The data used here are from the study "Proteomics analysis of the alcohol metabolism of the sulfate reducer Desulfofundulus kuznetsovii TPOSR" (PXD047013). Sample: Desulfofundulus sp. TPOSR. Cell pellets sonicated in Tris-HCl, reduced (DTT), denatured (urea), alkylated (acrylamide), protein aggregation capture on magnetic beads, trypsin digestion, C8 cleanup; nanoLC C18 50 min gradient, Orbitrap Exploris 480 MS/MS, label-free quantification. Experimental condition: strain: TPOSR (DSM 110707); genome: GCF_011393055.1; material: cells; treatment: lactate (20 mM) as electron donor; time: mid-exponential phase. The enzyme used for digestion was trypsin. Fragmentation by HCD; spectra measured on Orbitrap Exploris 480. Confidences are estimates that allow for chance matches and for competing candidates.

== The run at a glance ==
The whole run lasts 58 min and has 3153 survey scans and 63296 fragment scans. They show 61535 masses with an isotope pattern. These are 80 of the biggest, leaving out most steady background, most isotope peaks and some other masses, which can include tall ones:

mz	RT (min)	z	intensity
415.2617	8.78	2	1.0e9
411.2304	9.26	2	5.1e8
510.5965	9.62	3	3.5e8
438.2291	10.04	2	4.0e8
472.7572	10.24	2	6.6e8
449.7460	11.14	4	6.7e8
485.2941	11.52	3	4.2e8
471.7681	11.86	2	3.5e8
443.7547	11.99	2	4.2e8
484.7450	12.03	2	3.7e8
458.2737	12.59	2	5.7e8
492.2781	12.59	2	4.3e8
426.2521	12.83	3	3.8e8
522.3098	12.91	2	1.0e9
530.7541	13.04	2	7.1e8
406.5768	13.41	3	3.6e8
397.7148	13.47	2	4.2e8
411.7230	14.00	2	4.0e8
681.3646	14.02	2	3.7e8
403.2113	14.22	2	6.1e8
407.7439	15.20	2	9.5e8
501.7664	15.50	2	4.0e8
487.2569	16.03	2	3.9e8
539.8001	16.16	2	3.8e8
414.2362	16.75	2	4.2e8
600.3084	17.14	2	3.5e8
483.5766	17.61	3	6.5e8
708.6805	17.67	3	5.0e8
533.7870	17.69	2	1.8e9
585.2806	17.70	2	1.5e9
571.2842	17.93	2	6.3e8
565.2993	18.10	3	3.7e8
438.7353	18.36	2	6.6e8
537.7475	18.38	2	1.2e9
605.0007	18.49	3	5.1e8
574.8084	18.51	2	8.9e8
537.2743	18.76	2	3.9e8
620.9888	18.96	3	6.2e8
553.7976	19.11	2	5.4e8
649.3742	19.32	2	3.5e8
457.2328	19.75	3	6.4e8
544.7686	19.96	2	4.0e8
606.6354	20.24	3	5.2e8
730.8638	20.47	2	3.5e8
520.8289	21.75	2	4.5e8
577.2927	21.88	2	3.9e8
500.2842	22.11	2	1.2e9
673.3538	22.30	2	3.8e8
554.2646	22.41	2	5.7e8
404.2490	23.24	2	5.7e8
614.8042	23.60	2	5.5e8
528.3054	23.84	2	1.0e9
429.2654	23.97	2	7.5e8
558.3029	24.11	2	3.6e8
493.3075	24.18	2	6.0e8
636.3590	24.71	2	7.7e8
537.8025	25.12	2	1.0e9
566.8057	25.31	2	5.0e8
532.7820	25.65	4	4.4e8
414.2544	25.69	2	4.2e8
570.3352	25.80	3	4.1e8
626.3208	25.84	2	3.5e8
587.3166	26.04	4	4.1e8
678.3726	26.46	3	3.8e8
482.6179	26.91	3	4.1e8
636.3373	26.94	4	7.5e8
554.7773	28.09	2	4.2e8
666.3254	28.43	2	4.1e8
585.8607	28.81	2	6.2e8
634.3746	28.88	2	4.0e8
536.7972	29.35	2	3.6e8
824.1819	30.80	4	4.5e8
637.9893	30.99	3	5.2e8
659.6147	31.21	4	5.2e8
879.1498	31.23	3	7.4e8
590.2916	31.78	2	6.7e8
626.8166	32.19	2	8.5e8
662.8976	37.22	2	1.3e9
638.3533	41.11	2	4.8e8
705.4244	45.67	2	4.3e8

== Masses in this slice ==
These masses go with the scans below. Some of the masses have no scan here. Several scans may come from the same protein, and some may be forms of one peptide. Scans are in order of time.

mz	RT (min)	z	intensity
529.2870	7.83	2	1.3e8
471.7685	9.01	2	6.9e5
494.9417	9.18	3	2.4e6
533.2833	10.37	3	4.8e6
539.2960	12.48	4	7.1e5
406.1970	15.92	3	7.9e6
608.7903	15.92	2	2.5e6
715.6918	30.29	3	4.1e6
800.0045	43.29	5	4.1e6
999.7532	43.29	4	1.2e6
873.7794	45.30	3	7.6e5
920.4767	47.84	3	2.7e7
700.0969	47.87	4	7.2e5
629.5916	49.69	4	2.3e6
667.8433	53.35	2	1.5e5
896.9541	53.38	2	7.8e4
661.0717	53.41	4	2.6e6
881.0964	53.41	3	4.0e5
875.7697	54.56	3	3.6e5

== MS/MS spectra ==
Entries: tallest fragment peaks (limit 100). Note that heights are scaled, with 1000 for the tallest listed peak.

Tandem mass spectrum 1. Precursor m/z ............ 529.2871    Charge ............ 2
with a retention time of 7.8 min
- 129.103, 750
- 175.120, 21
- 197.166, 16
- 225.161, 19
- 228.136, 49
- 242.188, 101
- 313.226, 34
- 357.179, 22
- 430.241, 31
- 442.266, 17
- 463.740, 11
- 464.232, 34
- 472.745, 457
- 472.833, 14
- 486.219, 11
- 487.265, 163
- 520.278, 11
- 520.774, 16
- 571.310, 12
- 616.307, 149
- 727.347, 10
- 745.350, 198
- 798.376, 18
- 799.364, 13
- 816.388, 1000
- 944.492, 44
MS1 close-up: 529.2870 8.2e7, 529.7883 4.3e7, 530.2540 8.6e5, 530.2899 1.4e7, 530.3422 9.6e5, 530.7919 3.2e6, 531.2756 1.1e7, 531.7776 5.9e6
Assignment: IKAEEGPASR, very strong, 99%
Fragment assignments:
816.388	y8
472.745	y9^2
745.350	y7
487.265	y5
616.307	y6
242.188	b2
944.492	y9
313.226	b3
464.232	y9-17^2
430.241	y4
175.120	y1
225.161	b2-17
798.376	y8-18
442.266	b4
520.774	precursor-17^2
799.364	y8-17
571.310	b5
463.740	y9-18^2
520.278	precursor-18^2

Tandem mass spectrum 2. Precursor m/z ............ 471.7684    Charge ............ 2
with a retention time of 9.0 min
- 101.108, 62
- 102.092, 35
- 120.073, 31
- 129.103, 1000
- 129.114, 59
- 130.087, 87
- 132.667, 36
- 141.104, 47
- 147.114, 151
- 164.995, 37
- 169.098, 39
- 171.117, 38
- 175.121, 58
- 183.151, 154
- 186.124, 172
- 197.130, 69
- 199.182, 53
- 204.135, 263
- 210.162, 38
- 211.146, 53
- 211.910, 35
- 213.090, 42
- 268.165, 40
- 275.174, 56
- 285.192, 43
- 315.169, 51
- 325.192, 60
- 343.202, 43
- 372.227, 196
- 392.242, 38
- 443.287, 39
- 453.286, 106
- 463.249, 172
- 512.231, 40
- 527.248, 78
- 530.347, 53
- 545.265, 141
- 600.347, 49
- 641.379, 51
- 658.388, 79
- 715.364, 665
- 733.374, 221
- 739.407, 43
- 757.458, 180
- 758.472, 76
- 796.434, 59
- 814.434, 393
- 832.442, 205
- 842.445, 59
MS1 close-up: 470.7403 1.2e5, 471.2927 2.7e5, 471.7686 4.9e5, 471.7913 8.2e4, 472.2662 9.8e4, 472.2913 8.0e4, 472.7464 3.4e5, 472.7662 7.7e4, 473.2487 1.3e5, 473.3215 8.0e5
Assignment: KVGIET(-h2o)EGK, very weak, 35%; else KVGIETE(-h2o)GK, very weak, 35%; else KVGIE(-h2o)TEGK, very weak, 20%
The fragments leave the site open.
Fragment assignments under the best match:
129.103	y1-18
715.364	y7
814.434	y8
204.135	y2
463.249	precursor-17^2
186.124	y2-18
147.114	y1
545.265	y5
130.087	y1-17
527.248	y5-18
101.108	a1
796.434	b8
211.146	b2-17
315.169	y3-18
285.192	b3
739.407	b7
213.090	int. ET(-h2o)
268.165	b3-17
210.162	b2-18

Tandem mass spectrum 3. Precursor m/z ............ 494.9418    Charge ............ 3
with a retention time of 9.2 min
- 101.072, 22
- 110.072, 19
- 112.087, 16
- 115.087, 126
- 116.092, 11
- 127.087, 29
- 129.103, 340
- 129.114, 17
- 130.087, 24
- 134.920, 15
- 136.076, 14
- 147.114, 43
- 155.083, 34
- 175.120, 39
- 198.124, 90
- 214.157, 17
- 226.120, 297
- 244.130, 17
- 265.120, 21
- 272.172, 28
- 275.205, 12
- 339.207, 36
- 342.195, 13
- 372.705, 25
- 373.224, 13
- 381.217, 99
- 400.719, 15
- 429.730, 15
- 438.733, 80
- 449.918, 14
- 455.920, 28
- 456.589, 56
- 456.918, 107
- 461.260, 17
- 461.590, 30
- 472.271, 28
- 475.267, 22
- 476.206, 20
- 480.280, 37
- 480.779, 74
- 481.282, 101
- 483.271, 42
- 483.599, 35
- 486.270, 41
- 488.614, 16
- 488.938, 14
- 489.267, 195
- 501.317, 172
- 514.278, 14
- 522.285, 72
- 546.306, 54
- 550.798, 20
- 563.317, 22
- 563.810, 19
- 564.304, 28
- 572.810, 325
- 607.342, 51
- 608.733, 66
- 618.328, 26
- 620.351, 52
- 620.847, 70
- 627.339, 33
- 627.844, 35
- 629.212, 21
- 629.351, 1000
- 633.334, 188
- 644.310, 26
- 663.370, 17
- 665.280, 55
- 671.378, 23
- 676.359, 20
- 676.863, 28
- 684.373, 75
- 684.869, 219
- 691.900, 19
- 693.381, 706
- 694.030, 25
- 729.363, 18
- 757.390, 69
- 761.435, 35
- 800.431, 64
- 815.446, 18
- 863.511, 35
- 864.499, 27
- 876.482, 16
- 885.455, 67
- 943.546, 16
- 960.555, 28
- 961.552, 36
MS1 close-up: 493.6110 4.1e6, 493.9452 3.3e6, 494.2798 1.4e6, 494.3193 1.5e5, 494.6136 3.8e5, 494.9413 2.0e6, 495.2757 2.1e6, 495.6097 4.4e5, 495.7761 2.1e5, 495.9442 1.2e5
Assignment: PQLTSRPSDKTPR, very strong, 99%
Fragment assignments:
629.351	y11^2
693.381	y12^2
572.810	y10^2
226.120	b2
684.869	y12-17^2
489.267	precursor-17^3
501.317	y4
198.124	a2
684.373	y12-18^2
522.285	y9^2
620.847	y11-18^2+i
800.431	y7
620.351	y11-18^2
175.120	y1
339.207	b3
272.172	y2
101.072	Imm-Q
563.810	y10-18^2
129.114	Imm-R
244.130	int. DK
112.087	Imm-R-17
400.719	y7^2
488.938	precursor-18^3
373.224	y3
342.195	b6^2

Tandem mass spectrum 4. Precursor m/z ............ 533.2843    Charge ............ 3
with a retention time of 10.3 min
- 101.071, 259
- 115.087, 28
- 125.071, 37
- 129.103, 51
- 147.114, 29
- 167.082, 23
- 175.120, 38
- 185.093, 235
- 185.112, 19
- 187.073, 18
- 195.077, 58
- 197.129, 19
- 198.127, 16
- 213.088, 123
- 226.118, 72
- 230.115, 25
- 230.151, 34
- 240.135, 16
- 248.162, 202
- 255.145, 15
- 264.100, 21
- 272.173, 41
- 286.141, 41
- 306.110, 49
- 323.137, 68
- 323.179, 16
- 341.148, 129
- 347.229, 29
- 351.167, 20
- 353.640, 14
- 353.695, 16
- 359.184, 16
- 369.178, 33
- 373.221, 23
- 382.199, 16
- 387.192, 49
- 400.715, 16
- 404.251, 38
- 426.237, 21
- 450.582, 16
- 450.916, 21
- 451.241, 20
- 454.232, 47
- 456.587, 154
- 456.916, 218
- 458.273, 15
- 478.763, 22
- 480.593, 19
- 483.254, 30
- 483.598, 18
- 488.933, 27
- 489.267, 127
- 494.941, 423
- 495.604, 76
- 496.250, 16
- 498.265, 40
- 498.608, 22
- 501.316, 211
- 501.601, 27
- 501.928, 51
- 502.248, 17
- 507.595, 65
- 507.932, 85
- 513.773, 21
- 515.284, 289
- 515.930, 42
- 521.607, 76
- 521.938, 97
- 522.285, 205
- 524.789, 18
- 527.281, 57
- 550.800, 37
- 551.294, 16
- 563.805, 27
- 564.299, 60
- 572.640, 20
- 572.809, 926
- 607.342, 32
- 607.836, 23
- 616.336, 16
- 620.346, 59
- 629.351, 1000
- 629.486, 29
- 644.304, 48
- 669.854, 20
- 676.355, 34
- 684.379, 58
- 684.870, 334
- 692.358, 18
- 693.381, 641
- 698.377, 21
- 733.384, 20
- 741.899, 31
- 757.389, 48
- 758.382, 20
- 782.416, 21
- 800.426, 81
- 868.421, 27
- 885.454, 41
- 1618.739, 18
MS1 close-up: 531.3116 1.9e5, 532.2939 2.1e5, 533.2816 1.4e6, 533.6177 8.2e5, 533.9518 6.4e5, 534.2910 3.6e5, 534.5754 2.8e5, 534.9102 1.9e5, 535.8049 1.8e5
Compared with scan 3, this peptide measures about 115.03 Da heavier. Recurring here: scan 3's y3, y4, y7, y7^2, y9^2, y10^2, y11^2 and y12^2. Shifted by that mass: that scan's b2 to 341.148 (b3 here), b3 to 454.232 (b4 here).
Assignment: DPQLTSRPSDKTPR, very strong, 99%
Fragment assignments:
629.351	y11^2
572.809	y10^2
693.381	y12^2
494.941	y13^3
684.870	y12-17^2
101.071	Imm-Q
185.093	a2
501.316	y4
522.285	y9^2
341.148	b3
213.088	b2
800.426	y7
226.118	int. PQ
323.137	b3-18
564.299	y10-17^2
620.346	y11-18^2
684.379	y12-18^2
195.077	b2-18
527.281	precursor-18^3
454.232	b4
272.173	y2
175.120	y1
230.151	int. KT
741.899	y13^2
563.805	y10-18^2
373.221	y3
478.763	y8^2
426.237	a4
513.773	y9-17^2
782.416	y7-18
733.384	y13-17^2
400.715	y7^2
616.336	y5
255.145	y2-17
458.273	int. LTSR

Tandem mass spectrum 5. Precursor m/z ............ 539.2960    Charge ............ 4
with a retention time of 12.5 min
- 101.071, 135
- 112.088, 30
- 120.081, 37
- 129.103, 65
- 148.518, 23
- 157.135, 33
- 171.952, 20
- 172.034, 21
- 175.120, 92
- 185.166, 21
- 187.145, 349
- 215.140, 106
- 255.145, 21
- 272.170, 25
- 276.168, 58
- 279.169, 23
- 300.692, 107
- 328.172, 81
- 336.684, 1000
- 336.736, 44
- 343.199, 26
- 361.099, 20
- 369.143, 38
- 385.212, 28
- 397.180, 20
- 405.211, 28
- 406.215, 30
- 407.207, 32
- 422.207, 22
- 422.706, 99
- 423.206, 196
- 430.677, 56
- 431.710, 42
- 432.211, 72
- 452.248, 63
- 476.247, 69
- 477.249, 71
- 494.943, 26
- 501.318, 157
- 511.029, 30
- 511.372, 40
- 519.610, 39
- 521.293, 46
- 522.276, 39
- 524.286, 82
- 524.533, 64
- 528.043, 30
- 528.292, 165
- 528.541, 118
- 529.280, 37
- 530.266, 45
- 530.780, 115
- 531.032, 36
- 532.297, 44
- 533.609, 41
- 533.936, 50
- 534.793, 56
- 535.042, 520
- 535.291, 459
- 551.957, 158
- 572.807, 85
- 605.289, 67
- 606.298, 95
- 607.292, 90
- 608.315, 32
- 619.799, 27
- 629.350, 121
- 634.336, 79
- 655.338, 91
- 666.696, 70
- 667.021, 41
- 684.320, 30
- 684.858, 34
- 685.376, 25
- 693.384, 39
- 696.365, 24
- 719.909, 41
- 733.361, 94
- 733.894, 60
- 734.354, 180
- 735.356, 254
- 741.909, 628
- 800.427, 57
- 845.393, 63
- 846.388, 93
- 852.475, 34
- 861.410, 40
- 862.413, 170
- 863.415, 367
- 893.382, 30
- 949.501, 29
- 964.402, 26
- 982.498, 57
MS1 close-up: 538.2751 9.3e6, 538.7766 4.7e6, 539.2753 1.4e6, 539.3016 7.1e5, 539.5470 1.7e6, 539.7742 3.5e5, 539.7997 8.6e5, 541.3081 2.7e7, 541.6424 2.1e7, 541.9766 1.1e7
Against scan 4, this peptide measures about 556.32 Da heavier. Recurring here: that scan's y4, y7, y9^2, y10^2, y11^2, y12^2, y13^2 and y13^3.
Assignment: PRFRDPQLTSRPSDKTPR, very strong, 99%
Fragment assignments:
336.684	b5^2
741.909	y13^2
535.042	precursor-17^4
535.291	precursor-17^4+i
551.957	b14^3
501.318	y4
101.071	Imm-Q
629.350	y11^2
175.120	y1
655.338	b5-17
572.807	y10^2
328.172	b5-17^2
634.336	y16^3
432.211	int. SDKT
452.248	b11^3
800.427	y7
534.793	precursor-18^4
522.276	y9^2
693.384	y12^2
120.081	Imm-F
684.858	y12-17^2
112.088	Imm-R-17
385.212	b6^2
494.943	y13^3
343.199	int. QLT
685.376	y6-18
272.170	y2
279.169	b4^2
255.145	y2-17

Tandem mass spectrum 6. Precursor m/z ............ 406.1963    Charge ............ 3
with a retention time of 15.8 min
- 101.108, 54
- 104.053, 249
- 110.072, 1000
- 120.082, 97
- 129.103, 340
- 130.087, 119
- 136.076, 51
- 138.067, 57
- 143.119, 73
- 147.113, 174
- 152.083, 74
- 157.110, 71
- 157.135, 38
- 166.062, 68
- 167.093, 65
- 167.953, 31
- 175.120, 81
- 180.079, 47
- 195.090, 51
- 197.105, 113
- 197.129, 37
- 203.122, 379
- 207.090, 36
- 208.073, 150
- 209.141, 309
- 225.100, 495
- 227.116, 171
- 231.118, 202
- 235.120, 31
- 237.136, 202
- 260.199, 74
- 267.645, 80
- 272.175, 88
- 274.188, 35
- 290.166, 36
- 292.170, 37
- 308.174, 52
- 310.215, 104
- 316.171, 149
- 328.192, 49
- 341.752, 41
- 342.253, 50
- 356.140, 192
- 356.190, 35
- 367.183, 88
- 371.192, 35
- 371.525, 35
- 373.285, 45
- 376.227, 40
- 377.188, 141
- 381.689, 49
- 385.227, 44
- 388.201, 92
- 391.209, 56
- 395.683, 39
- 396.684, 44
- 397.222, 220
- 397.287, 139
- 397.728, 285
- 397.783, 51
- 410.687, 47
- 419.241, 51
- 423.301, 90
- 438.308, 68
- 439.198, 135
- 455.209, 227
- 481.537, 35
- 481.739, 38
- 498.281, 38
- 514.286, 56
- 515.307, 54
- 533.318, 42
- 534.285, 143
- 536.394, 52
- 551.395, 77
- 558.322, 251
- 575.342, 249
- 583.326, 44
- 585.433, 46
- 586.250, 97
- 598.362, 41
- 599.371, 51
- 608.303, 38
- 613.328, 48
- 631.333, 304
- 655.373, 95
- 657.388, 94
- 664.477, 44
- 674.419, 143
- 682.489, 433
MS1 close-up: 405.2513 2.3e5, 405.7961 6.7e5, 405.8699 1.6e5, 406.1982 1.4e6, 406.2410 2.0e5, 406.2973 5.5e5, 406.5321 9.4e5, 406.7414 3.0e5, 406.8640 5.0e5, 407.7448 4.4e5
Assignment: SHMVMPHGIHA, very strong, 99%
Fragment assignments:
110.072	Imm-H
225.100	b2
631.333	y6
104.053	Imm-M
455.209	b4
397.222	y4
356.140	b3
227.116	y2
316.171	y6^2
534.285	y5
377.188	y10^3
439.198	b8^2
197.105	a2
586.250	b5
267.645	y5^2
308.174	int. HGI
381.689	y7^2
410.687	b7^2
207.090	b2-18

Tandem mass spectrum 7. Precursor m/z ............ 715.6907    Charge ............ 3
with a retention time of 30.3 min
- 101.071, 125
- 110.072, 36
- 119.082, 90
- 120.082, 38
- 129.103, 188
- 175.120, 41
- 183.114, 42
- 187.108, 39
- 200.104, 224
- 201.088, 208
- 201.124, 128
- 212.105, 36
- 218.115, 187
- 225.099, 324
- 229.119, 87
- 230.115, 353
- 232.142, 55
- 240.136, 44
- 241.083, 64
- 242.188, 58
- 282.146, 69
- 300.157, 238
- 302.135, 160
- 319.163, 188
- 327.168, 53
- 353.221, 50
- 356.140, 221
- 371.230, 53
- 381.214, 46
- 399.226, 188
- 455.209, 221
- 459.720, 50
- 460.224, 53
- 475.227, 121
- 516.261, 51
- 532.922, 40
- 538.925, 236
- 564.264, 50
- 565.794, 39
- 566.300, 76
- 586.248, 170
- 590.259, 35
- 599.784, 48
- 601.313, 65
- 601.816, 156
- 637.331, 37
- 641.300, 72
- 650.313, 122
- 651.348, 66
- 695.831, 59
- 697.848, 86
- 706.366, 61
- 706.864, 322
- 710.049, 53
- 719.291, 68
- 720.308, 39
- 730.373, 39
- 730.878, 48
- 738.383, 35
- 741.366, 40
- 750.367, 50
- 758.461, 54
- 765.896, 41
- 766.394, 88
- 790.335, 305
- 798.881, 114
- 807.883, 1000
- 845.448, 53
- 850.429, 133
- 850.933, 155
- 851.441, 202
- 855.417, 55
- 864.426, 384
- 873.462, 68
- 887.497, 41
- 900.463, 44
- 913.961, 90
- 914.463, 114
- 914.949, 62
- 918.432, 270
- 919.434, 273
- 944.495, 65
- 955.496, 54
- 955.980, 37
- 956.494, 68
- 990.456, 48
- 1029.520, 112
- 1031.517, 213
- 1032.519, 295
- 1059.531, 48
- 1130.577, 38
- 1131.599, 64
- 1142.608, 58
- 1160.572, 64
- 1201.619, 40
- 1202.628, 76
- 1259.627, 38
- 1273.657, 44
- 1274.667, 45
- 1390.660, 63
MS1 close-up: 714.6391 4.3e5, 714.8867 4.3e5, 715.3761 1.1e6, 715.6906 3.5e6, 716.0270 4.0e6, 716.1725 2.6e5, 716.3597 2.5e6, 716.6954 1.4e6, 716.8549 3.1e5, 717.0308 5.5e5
Against scan 6, the neutral mass is about 928.48 Da heavier. Shared peaks include scan 6's b2, b3, b4 and b5.
Assignment: SHMVMPHGIHATISDLVTQA, very strong, 99%
Fragment assignments:
807.883	b15^2
864.426	b16^2
225.099	b2
200.104	y2-18
356.140	b3
455.209	b4
201.088	y2-17
319.163	y3
218.115	y2
586.248	b5
302.135	y3-17
101.071	Imm-Q
650.313	b12^2
914.463	b17^2+i
798.881	b15-18^2
1029.520	y19^2
913.961	b17^2
697.848	b13-18^2
641.300	b12-18^2
855.417	b16-18^2
750.367	b14^2
564.264	b10^2
599.784	b11^2
741.366	b14-18^2
110.072	Imm-H

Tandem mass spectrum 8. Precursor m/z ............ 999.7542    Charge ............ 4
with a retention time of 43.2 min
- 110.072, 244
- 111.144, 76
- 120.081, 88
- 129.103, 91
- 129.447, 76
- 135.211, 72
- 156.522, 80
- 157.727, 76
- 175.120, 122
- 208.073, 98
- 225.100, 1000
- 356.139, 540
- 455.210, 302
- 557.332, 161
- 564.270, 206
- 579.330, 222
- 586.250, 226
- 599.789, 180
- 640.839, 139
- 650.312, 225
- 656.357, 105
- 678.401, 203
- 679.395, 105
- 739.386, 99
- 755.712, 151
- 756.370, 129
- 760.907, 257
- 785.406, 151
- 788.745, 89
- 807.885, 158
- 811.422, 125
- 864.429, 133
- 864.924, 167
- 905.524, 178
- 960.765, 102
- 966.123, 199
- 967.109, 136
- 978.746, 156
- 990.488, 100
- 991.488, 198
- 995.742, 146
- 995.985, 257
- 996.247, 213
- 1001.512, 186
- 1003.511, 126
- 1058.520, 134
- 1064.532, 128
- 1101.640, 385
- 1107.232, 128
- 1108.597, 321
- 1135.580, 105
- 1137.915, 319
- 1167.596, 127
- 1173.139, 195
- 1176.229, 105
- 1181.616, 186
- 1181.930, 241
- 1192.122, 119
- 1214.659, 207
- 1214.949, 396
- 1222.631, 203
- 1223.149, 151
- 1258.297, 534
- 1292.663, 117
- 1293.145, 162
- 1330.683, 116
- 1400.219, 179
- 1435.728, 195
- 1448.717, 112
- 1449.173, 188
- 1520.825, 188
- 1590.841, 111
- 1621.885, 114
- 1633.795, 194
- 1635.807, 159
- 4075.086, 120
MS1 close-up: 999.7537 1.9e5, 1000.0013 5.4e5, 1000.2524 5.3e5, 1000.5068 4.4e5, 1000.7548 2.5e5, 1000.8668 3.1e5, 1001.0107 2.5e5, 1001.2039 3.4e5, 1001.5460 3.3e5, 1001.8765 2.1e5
Relative to scan 7, the neutral mass is about 1850.94 Da heavier. The peaks in common include that scan's b3, b4, b5, b10^2, b11^2, b12^2, b15^2 and b16^2.
Assignment: SHMVMPHGIHATISDLVTQAHVGMDNDPVNLVFSAVR, strong, 90%
Fragment assignments:
225.100	b2
356.139	b3
1101.640	y10
455.210	b4
110.072	Imm-H
586.250	b5
650.312	b12^2
579.330	y5
564.270	b10^2
678.401	y6
1633.795	y15
599.789	b11^2
905.524	y8
864.924	b16^2+i
807.885	b15^2
864.429	b16^2
175.120	y1
1292.663	y24^2
120.081	Imm-F

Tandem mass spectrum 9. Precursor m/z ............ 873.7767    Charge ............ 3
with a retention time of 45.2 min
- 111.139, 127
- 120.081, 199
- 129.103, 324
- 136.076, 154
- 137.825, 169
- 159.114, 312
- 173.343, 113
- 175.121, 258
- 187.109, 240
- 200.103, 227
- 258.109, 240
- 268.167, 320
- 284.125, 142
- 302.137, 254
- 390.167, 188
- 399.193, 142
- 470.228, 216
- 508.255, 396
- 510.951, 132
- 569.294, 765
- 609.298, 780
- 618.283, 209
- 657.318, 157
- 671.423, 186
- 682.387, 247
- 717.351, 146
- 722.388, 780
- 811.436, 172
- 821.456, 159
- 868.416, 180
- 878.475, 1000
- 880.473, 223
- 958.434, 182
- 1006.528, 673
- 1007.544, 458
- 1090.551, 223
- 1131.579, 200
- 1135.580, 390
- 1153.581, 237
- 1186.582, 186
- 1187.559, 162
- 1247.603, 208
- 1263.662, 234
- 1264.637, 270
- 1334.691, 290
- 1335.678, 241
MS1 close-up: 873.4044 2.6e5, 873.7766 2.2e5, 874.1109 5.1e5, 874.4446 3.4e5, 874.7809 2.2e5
Assignment: SVDPAVLEM(ox)IDVAQEQGVITAFDR, very strong, 99%
Fragment assignments:
878.475	y8
609.298	y5
722.388	y6
569.294	b6
1006.528	y9
1007.544	b10-64
508.255	y4
1135.580	y10
268.167	int. PAV
159.114	a2
1334.691	y12
175.121	y1
302.137	b3
682.387	b7
187.109	b2
258.109	int. QE
1263.662	y11
200.103	int. AQ
470.228	b5
120.081	Imm-F
1186.582	b11
811.436	b8
821.456	y7
399.193	b4
284.125	b3-18

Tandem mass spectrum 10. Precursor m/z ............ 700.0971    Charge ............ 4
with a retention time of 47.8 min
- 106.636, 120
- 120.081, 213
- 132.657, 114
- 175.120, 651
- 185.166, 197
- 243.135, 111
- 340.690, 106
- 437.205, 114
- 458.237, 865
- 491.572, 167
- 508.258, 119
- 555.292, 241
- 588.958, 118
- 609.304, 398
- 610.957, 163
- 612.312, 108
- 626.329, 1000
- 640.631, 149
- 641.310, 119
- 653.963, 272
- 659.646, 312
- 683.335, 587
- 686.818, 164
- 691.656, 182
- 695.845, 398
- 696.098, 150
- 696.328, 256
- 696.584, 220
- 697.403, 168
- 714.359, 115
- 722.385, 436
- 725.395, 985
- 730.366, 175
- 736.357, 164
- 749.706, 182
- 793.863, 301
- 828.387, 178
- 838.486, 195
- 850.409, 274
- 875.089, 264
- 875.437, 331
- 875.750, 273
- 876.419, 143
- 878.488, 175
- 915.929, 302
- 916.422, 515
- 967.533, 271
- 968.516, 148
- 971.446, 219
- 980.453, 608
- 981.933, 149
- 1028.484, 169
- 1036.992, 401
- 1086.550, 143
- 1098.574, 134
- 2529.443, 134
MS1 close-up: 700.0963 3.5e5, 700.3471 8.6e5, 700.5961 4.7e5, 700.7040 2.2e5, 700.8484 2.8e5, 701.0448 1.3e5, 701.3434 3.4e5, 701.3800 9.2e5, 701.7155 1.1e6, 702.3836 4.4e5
Relative to scan 9, the neutral mass is about 178.05 Da heavier. The peaks in common include that scan's y1, y4, y5, y6 and y8.
Assignment: RSVDPAVLEMIDVAQEQGVITAFDR, carrying a calcium ion in place of two protons (+37.947 Da) at an undetermined site, strong, 90%
Fragment assignments:
626.329	b6
725.395	b7
458.237	b4
175.120	y1
980.453	y17^2
722.385	y6
1036.992	y18^2
609.304	y5
695.845	precursor-17^4
915.929	y16^2
793.863	y14^2
850.409	y15^2
967.533	b9
555.292	b5
971.446	y17-18^2
120.081	Imm-F
838.486	b8
878.488	y8
1028.484	y18-17^2
697.403	a7
736.357	y13^2
686.818	y12^2
696.098	precursor-17^4+i
1098.574	b10
508.258	y4
243.135	int. LE

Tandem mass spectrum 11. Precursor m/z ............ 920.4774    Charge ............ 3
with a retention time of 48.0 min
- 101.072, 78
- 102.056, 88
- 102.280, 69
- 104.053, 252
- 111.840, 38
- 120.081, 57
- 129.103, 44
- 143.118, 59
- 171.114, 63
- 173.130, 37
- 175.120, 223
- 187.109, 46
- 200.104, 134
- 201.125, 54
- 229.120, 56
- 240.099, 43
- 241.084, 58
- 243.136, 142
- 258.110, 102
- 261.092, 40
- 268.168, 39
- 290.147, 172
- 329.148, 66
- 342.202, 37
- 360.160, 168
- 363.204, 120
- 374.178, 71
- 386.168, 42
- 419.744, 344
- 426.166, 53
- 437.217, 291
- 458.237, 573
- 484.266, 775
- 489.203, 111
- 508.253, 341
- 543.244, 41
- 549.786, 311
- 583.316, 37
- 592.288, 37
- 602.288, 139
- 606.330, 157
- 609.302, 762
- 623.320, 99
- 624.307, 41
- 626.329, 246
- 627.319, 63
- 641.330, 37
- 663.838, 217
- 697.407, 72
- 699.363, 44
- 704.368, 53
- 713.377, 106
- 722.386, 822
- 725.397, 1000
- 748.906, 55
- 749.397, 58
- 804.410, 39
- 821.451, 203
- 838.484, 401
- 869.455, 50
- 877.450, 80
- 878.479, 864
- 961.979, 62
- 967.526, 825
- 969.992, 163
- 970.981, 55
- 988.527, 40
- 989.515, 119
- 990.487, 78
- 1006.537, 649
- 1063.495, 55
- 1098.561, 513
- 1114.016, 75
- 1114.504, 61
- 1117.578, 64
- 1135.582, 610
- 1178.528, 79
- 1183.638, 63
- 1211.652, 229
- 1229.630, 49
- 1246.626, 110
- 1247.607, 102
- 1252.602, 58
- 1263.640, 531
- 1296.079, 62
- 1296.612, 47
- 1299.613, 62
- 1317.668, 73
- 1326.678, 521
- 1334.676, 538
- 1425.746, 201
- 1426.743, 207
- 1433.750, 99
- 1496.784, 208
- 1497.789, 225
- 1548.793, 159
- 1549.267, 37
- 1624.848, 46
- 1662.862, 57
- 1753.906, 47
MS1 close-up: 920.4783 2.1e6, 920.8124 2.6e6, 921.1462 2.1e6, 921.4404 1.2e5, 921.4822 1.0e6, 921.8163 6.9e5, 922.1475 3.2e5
Compared with scan 10, this peptide measures about 37.95 Da lighter. The peaks in common include scan 10's b8, b9, b10, y1, y4, y5, y6 and y8.
Assignment: RSVDPAVLEMIDVAQEQGVITAFDR, very strong, 99%
Fragment assignments:
725.397	b7
878.479	y8
967.526	b9
722.386	y6
484.266	b9^2
609.302	y5
1006.537	y9
1135.582	y10
458.237	b4
1334.676	y12
1263.640	y11
1326.678	b12
1098.561	b10
838.484	b8
419.744	b8^2
508.253	y4
549.786	b10^2
437.217	y3
104.053	Imm-M
626.329	b6
1211.652	b11
1497.789	b14+i
175.120	y1
663.838	b12^2
1496.784	b14
1426.743	b13+i
821.451	y7
1425.746	b13
290.147	y2
360.160	int. MID
969.992	b18^2
606.330	b11^2
243.136	int. LE
200.104	int. AQ
363.204	b7^2
989.515	y9-17
489.203	int. EMID
713.377	b13^2
258.110	int. QE
623.320	y11-18^2
1433.750	y13
102.056	Imm-E
877.450	b16^2
101.072	Imm-Q
697.407	a7
374.178	int. LEM
329.148	int. AQE
1117.578	y10-18
171.114	int. AV
143.118	int. AV-28
120.081	Imm-F
229.120	int. ID
201.125	int. ID-28
1624.848	b15
187.109	int. SV
240.099	int. QE-18
386.168	int. QEQ
261.092	int. EM
988.527	y9-18
268.168	int. PAV
804.410	b15-17^2
342.202	int. VLE

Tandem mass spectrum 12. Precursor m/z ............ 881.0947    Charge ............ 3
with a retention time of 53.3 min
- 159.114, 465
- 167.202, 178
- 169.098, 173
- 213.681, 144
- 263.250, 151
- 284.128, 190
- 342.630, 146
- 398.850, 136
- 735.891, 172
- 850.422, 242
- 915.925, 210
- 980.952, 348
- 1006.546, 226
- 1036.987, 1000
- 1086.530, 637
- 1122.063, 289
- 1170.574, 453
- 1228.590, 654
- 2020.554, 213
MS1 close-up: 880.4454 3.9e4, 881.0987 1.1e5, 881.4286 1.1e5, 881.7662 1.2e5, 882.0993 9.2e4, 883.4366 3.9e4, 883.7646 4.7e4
Assignment: SVDPAVLEMIDVAQEQGVITAFDR and a potassium ion in place of a proton (+37.956 Da), position not fixed by the fragments, weak, 40%
Fragment assignments:
1036.987	y18^2
1086.530	y19^2
159.114	a2
1170.574	b11
1122.063	y20^2
850.422	y15^2
1006.546	y9
915.925	y16^2
284.128	b3-18
169.098	b2-18

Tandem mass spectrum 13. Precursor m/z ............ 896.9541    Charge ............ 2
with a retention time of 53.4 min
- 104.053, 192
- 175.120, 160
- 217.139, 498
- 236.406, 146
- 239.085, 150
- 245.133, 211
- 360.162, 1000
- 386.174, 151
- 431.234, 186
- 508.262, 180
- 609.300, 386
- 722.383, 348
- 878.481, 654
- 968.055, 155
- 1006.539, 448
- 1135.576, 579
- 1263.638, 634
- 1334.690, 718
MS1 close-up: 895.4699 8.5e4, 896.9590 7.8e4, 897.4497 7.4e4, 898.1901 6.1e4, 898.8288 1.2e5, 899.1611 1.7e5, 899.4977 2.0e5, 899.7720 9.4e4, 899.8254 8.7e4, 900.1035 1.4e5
Relative to scan 11, the neutral mass is about 966.52 Da lighter. Recurring here: that scan's y1, y5, y6, y8, y9, y10, y11 and y12. Moved by the same mass: scan 11's b11 to 245.133 (b2 here), b12 to 360.162 (b3 here).
Assignment: MIDVAQEQGVITAFDR, very strong, 99%
Fragment assignments:
360.162	b3
1334.690	y12
878.481	y8
1263.638	y11
1135.576	y10
217.139	a2
1006.539	y9
609.300	y5
722.383	y6
245.133	b2
104.053	Imm-M
431.234	y8-17^2
175.120	y1

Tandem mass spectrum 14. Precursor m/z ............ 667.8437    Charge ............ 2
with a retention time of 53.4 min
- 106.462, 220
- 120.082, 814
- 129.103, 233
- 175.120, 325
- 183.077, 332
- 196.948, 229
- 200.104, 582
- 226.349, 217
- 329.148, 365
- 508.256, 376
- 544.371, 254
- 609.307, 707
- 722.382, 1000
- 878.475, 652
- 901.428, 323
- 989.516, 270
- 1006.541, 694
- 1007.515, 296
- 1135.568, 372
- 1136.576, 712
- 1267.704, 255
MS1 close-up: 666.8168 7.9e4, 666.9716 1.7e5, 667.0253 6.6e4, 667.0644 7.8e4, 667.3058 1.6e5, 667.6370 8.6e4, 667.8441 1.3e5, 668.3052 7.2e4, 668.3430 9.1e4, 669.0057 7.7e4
Compared with scan 13, this peptide measures about 458.22 Da lighter. The peaks in common include that scan's y1, y5, y6, y8, y9 and y10.
Assignment: AQEQGVITAFDR, very strong, 99%
Fragment assignments:
722.382	y6
120.082	Imm-F
609.307	y5
1006.541	y9
878.475	y8
200.104	b2
508.256	y4
1135.568	y10
329.148	b3
183.077	b2-17
175.120	y1
989.516	y9-17

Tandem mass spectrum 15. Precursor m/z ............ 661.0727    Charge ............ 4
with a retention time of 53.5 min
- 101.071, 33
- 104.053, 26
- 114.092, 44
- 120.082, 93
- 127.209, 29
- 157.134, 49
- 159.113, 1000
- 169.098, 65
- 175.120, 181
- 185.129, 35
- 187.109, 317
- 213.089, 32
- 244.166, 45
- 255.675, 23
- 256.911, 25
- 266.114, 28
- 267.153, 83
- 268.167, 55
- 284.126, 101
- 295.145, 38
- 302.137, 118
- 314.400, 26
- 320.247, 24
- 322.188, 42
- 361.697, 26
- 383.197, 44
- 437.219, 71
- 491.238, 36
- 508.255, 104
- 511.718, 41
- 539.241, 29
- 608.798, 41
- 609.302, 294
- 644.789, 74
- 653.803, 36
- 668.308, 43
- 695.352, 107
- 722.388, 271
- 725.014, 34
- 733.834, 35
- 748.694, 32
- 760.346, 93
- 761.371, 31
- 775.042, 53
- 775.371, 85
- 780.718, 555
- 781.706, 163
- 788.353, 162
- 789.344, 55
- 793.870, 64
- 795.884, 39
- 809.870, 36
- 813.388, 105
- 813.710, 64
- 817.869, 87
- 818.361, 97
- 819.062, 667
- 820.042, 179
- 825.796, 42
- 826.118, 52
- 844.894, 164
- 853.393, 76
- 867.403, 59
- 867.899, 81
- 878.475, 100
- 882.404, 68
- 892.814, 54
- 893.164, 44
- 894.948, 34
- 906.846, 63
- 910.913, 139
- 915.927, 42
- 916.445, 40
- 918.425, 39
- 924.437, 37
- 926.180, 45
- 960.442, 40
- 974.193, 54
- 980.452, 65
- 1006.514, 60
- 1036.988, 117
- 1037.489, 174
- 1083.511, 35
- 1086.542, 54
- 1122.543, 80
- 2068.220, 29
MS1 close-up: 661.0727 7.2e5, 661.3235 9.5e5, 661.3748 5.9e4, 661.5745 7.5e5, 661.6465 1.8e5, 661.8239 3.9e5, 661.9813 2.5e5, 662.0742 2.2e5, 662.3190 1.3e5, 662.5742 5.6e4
Against scan 9, the neutral mass is about 21.95 Da heavier. Recurring here: that scan's b2, b3, y1, y4, y5, y6 and y8.
Assignment: SVDPAVLEMIDVAQEQGVITAFDR and a potassium ion in place of a proton (+37.956 Da), position not fixed by the fragments, strong, 90%
Fragment assignments:
159.113	a2
187.109	b2
609.302	y5
722.388	y6
175.120	y1
1037.489	y18^2+i
302.137	b3
1036.988	y18^2
508.255	y4
284.126	b3-18
878.475	y8
120.082	Imm-F
437.219	y3
169.098	b2-18
980.452	y17^2
793.870	y14^2
268.167	int. PAV
1086.542	y19^2
383.197	int. VDPA
915.927	y16^2
101.071	Imm-Q
361.697	y6^2
104.053	Imm-M

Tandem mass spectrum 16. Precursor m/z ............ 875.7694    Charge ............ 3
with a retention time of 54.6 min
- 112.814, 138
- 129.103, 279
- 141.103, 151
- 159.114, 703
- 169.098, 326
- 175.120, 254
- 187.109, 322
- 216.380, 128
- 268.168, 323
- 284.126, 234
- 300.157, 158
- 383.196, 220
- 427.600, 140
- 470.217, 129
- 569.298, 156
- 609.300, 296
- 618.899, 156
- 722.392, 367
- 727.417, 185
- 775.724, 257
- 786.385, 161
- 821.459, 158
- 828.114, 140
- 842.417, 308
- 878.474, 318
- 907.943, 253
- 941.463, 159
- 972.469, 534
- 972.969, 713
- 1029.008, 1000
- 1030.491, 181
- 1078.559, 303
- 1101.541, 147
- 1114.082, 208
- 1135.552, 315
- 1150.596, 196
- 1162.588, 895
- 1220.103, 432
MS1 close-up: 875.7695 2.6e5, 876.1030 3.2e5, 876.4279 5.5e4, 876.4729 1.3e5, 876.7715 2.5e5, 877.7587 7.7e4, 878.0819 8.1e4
Compared with scan 9, this peptide measures about 5.98 Da heavier. Shared peaks include scan 9's b2, b5, b6, y1, y5, y6, y7 and y8.
Assignment: SVDPAVLEMIDVAQEQGVITAFDR + a sodium ion in place of a proton (+21.982 Da) (site open), strong, 90%
Fragment assignments:
1029.008	y18^2
1162.588	y21^2
972.969	y17^2+i
159.114	a2
972.469	y17^2
1220.103	y22^2
722.392	y6
169.098	b2-18
268.168	int. PAV
187.109	b2
878.474	y8
842.417	y15^2
1078.559	y19^2
609.300	y5
175.120	y1
907.943	y16^2
284.126	b3-18
383.196	int. VDPA
1114.082	y20^2
821.459	y7
569.298	b6
470.217	b5

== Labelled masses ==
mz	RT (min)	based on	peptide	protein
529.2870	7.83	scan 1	IKAEEGPASR	Carbon monoxide dehydrogenase (A0A1M6DNC7)
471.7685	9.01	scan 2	KVGIET(-h2o)EGK (site uncertain)	Carbon monoxide dehydrogenase (A0A1M6DNC7)
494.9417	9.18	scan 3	PQLTSRPSDKTPR	Carbon monoxide dehydrogenase (A0A1M6DNC7)
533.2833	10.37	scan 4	DPQLTSRPSDKTPR	Carbon monoxide dehydrogenase (A0A1M6DNC7)
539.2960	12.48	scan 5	PRFRDPQLTSRPSDKTPR	Carbon monoxide dehydrogenase (A0A1M6DNC7)
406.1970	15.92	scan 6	SHMVMPHGIHA	Carbon monoxide dehydrogenase (A0A1M6DNC7)
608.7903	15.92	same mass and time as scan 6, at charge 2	SHMVMPHGIHA	Carbon monoxide dehydrogenase (A0A1M6DNC7)
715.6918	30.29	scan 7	SHMVMPHGIHATISDLVTQA	Carbon monoxide dehydrogenase (A0A1M6DNC7)
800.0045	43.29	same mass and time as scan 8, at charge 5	SHMVMPHGIHATISDLVTQAHVGMDNDPVNLVFSAVR	Carbon monoxide dehydrogenase (A0A1M6DNC7)
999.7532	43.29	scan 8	SHMVMPHGIHATISDLVTQAHVGMDNDPVNLVFSAVR	Carbon monoxide dehydrogenase (A0A1M6DNC7)
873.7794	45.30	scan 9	SVDPAVLEM(ox)IDVAQEQGVITAFDR	Carbon monoxide dehydrogenase (A0A1M6DNC7)
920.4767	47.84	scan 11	RSVDPAVLEMIDVAQEQGVITAFDR	Carbon monoxide dehydrogenase (A0A1M6DNC7)
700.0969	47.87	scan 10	RSVDPAVLEMIDVAQEQGVITAFDR with a calcium ion in place of two protons (+37.947 Da); the site is not settled	Carbon monoxide dehydrogenase (A0A1M6DNC7)
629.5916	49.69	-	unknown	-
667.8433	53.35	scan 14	AQEQGVITAFDR	Carbon monoxide dehydrogenase (A0A1M6DNC7)
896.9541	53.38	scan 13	MIDVAQEQGVITAFDR	Carbon monoxide dehydrogenase (A0A1M6DNC7)
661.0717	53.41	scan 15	SVDPAVLEMIDVAQEQGVITAFDR plus a potassium ion in place of a proton (+37.956 Da), site not determined	Carbon monoxide dehydrogenase (A0A1M6DNC7)
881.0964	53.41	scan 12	SVDPAVLEMIDVAQEQGVITAFDR with a potassium ion in place of a proton (+37.956 Da); the site is not settled (only a guess)	Carbon monoxide dehydrogenase (A0A1M6DNC7), if the peptide is right
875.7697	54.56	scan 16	SVDPAVLEMIDVAQEQGVITAFDR and a sodium ion in place of a proton (+21.982 Da), position not fixed by the fragments	Carbon monoxide dehydrogenase (A0A1M6DNC7)

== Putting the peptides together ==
- Scans 1, 2, 3, 4, 5, 6, 7, 8, 9, 10, 11, 13, 14, 15 and 16: 12 peptides of Carbon monoxide dehydrogenase (SAMN02745219_00981, A0A1M6DNC7, Desulfofundulus thermosubterraneus). These scans cover residues 2-19, 28-52, 79-88, 150-158 and 201-237 of its 673 residues. Scan 12 may belong here too.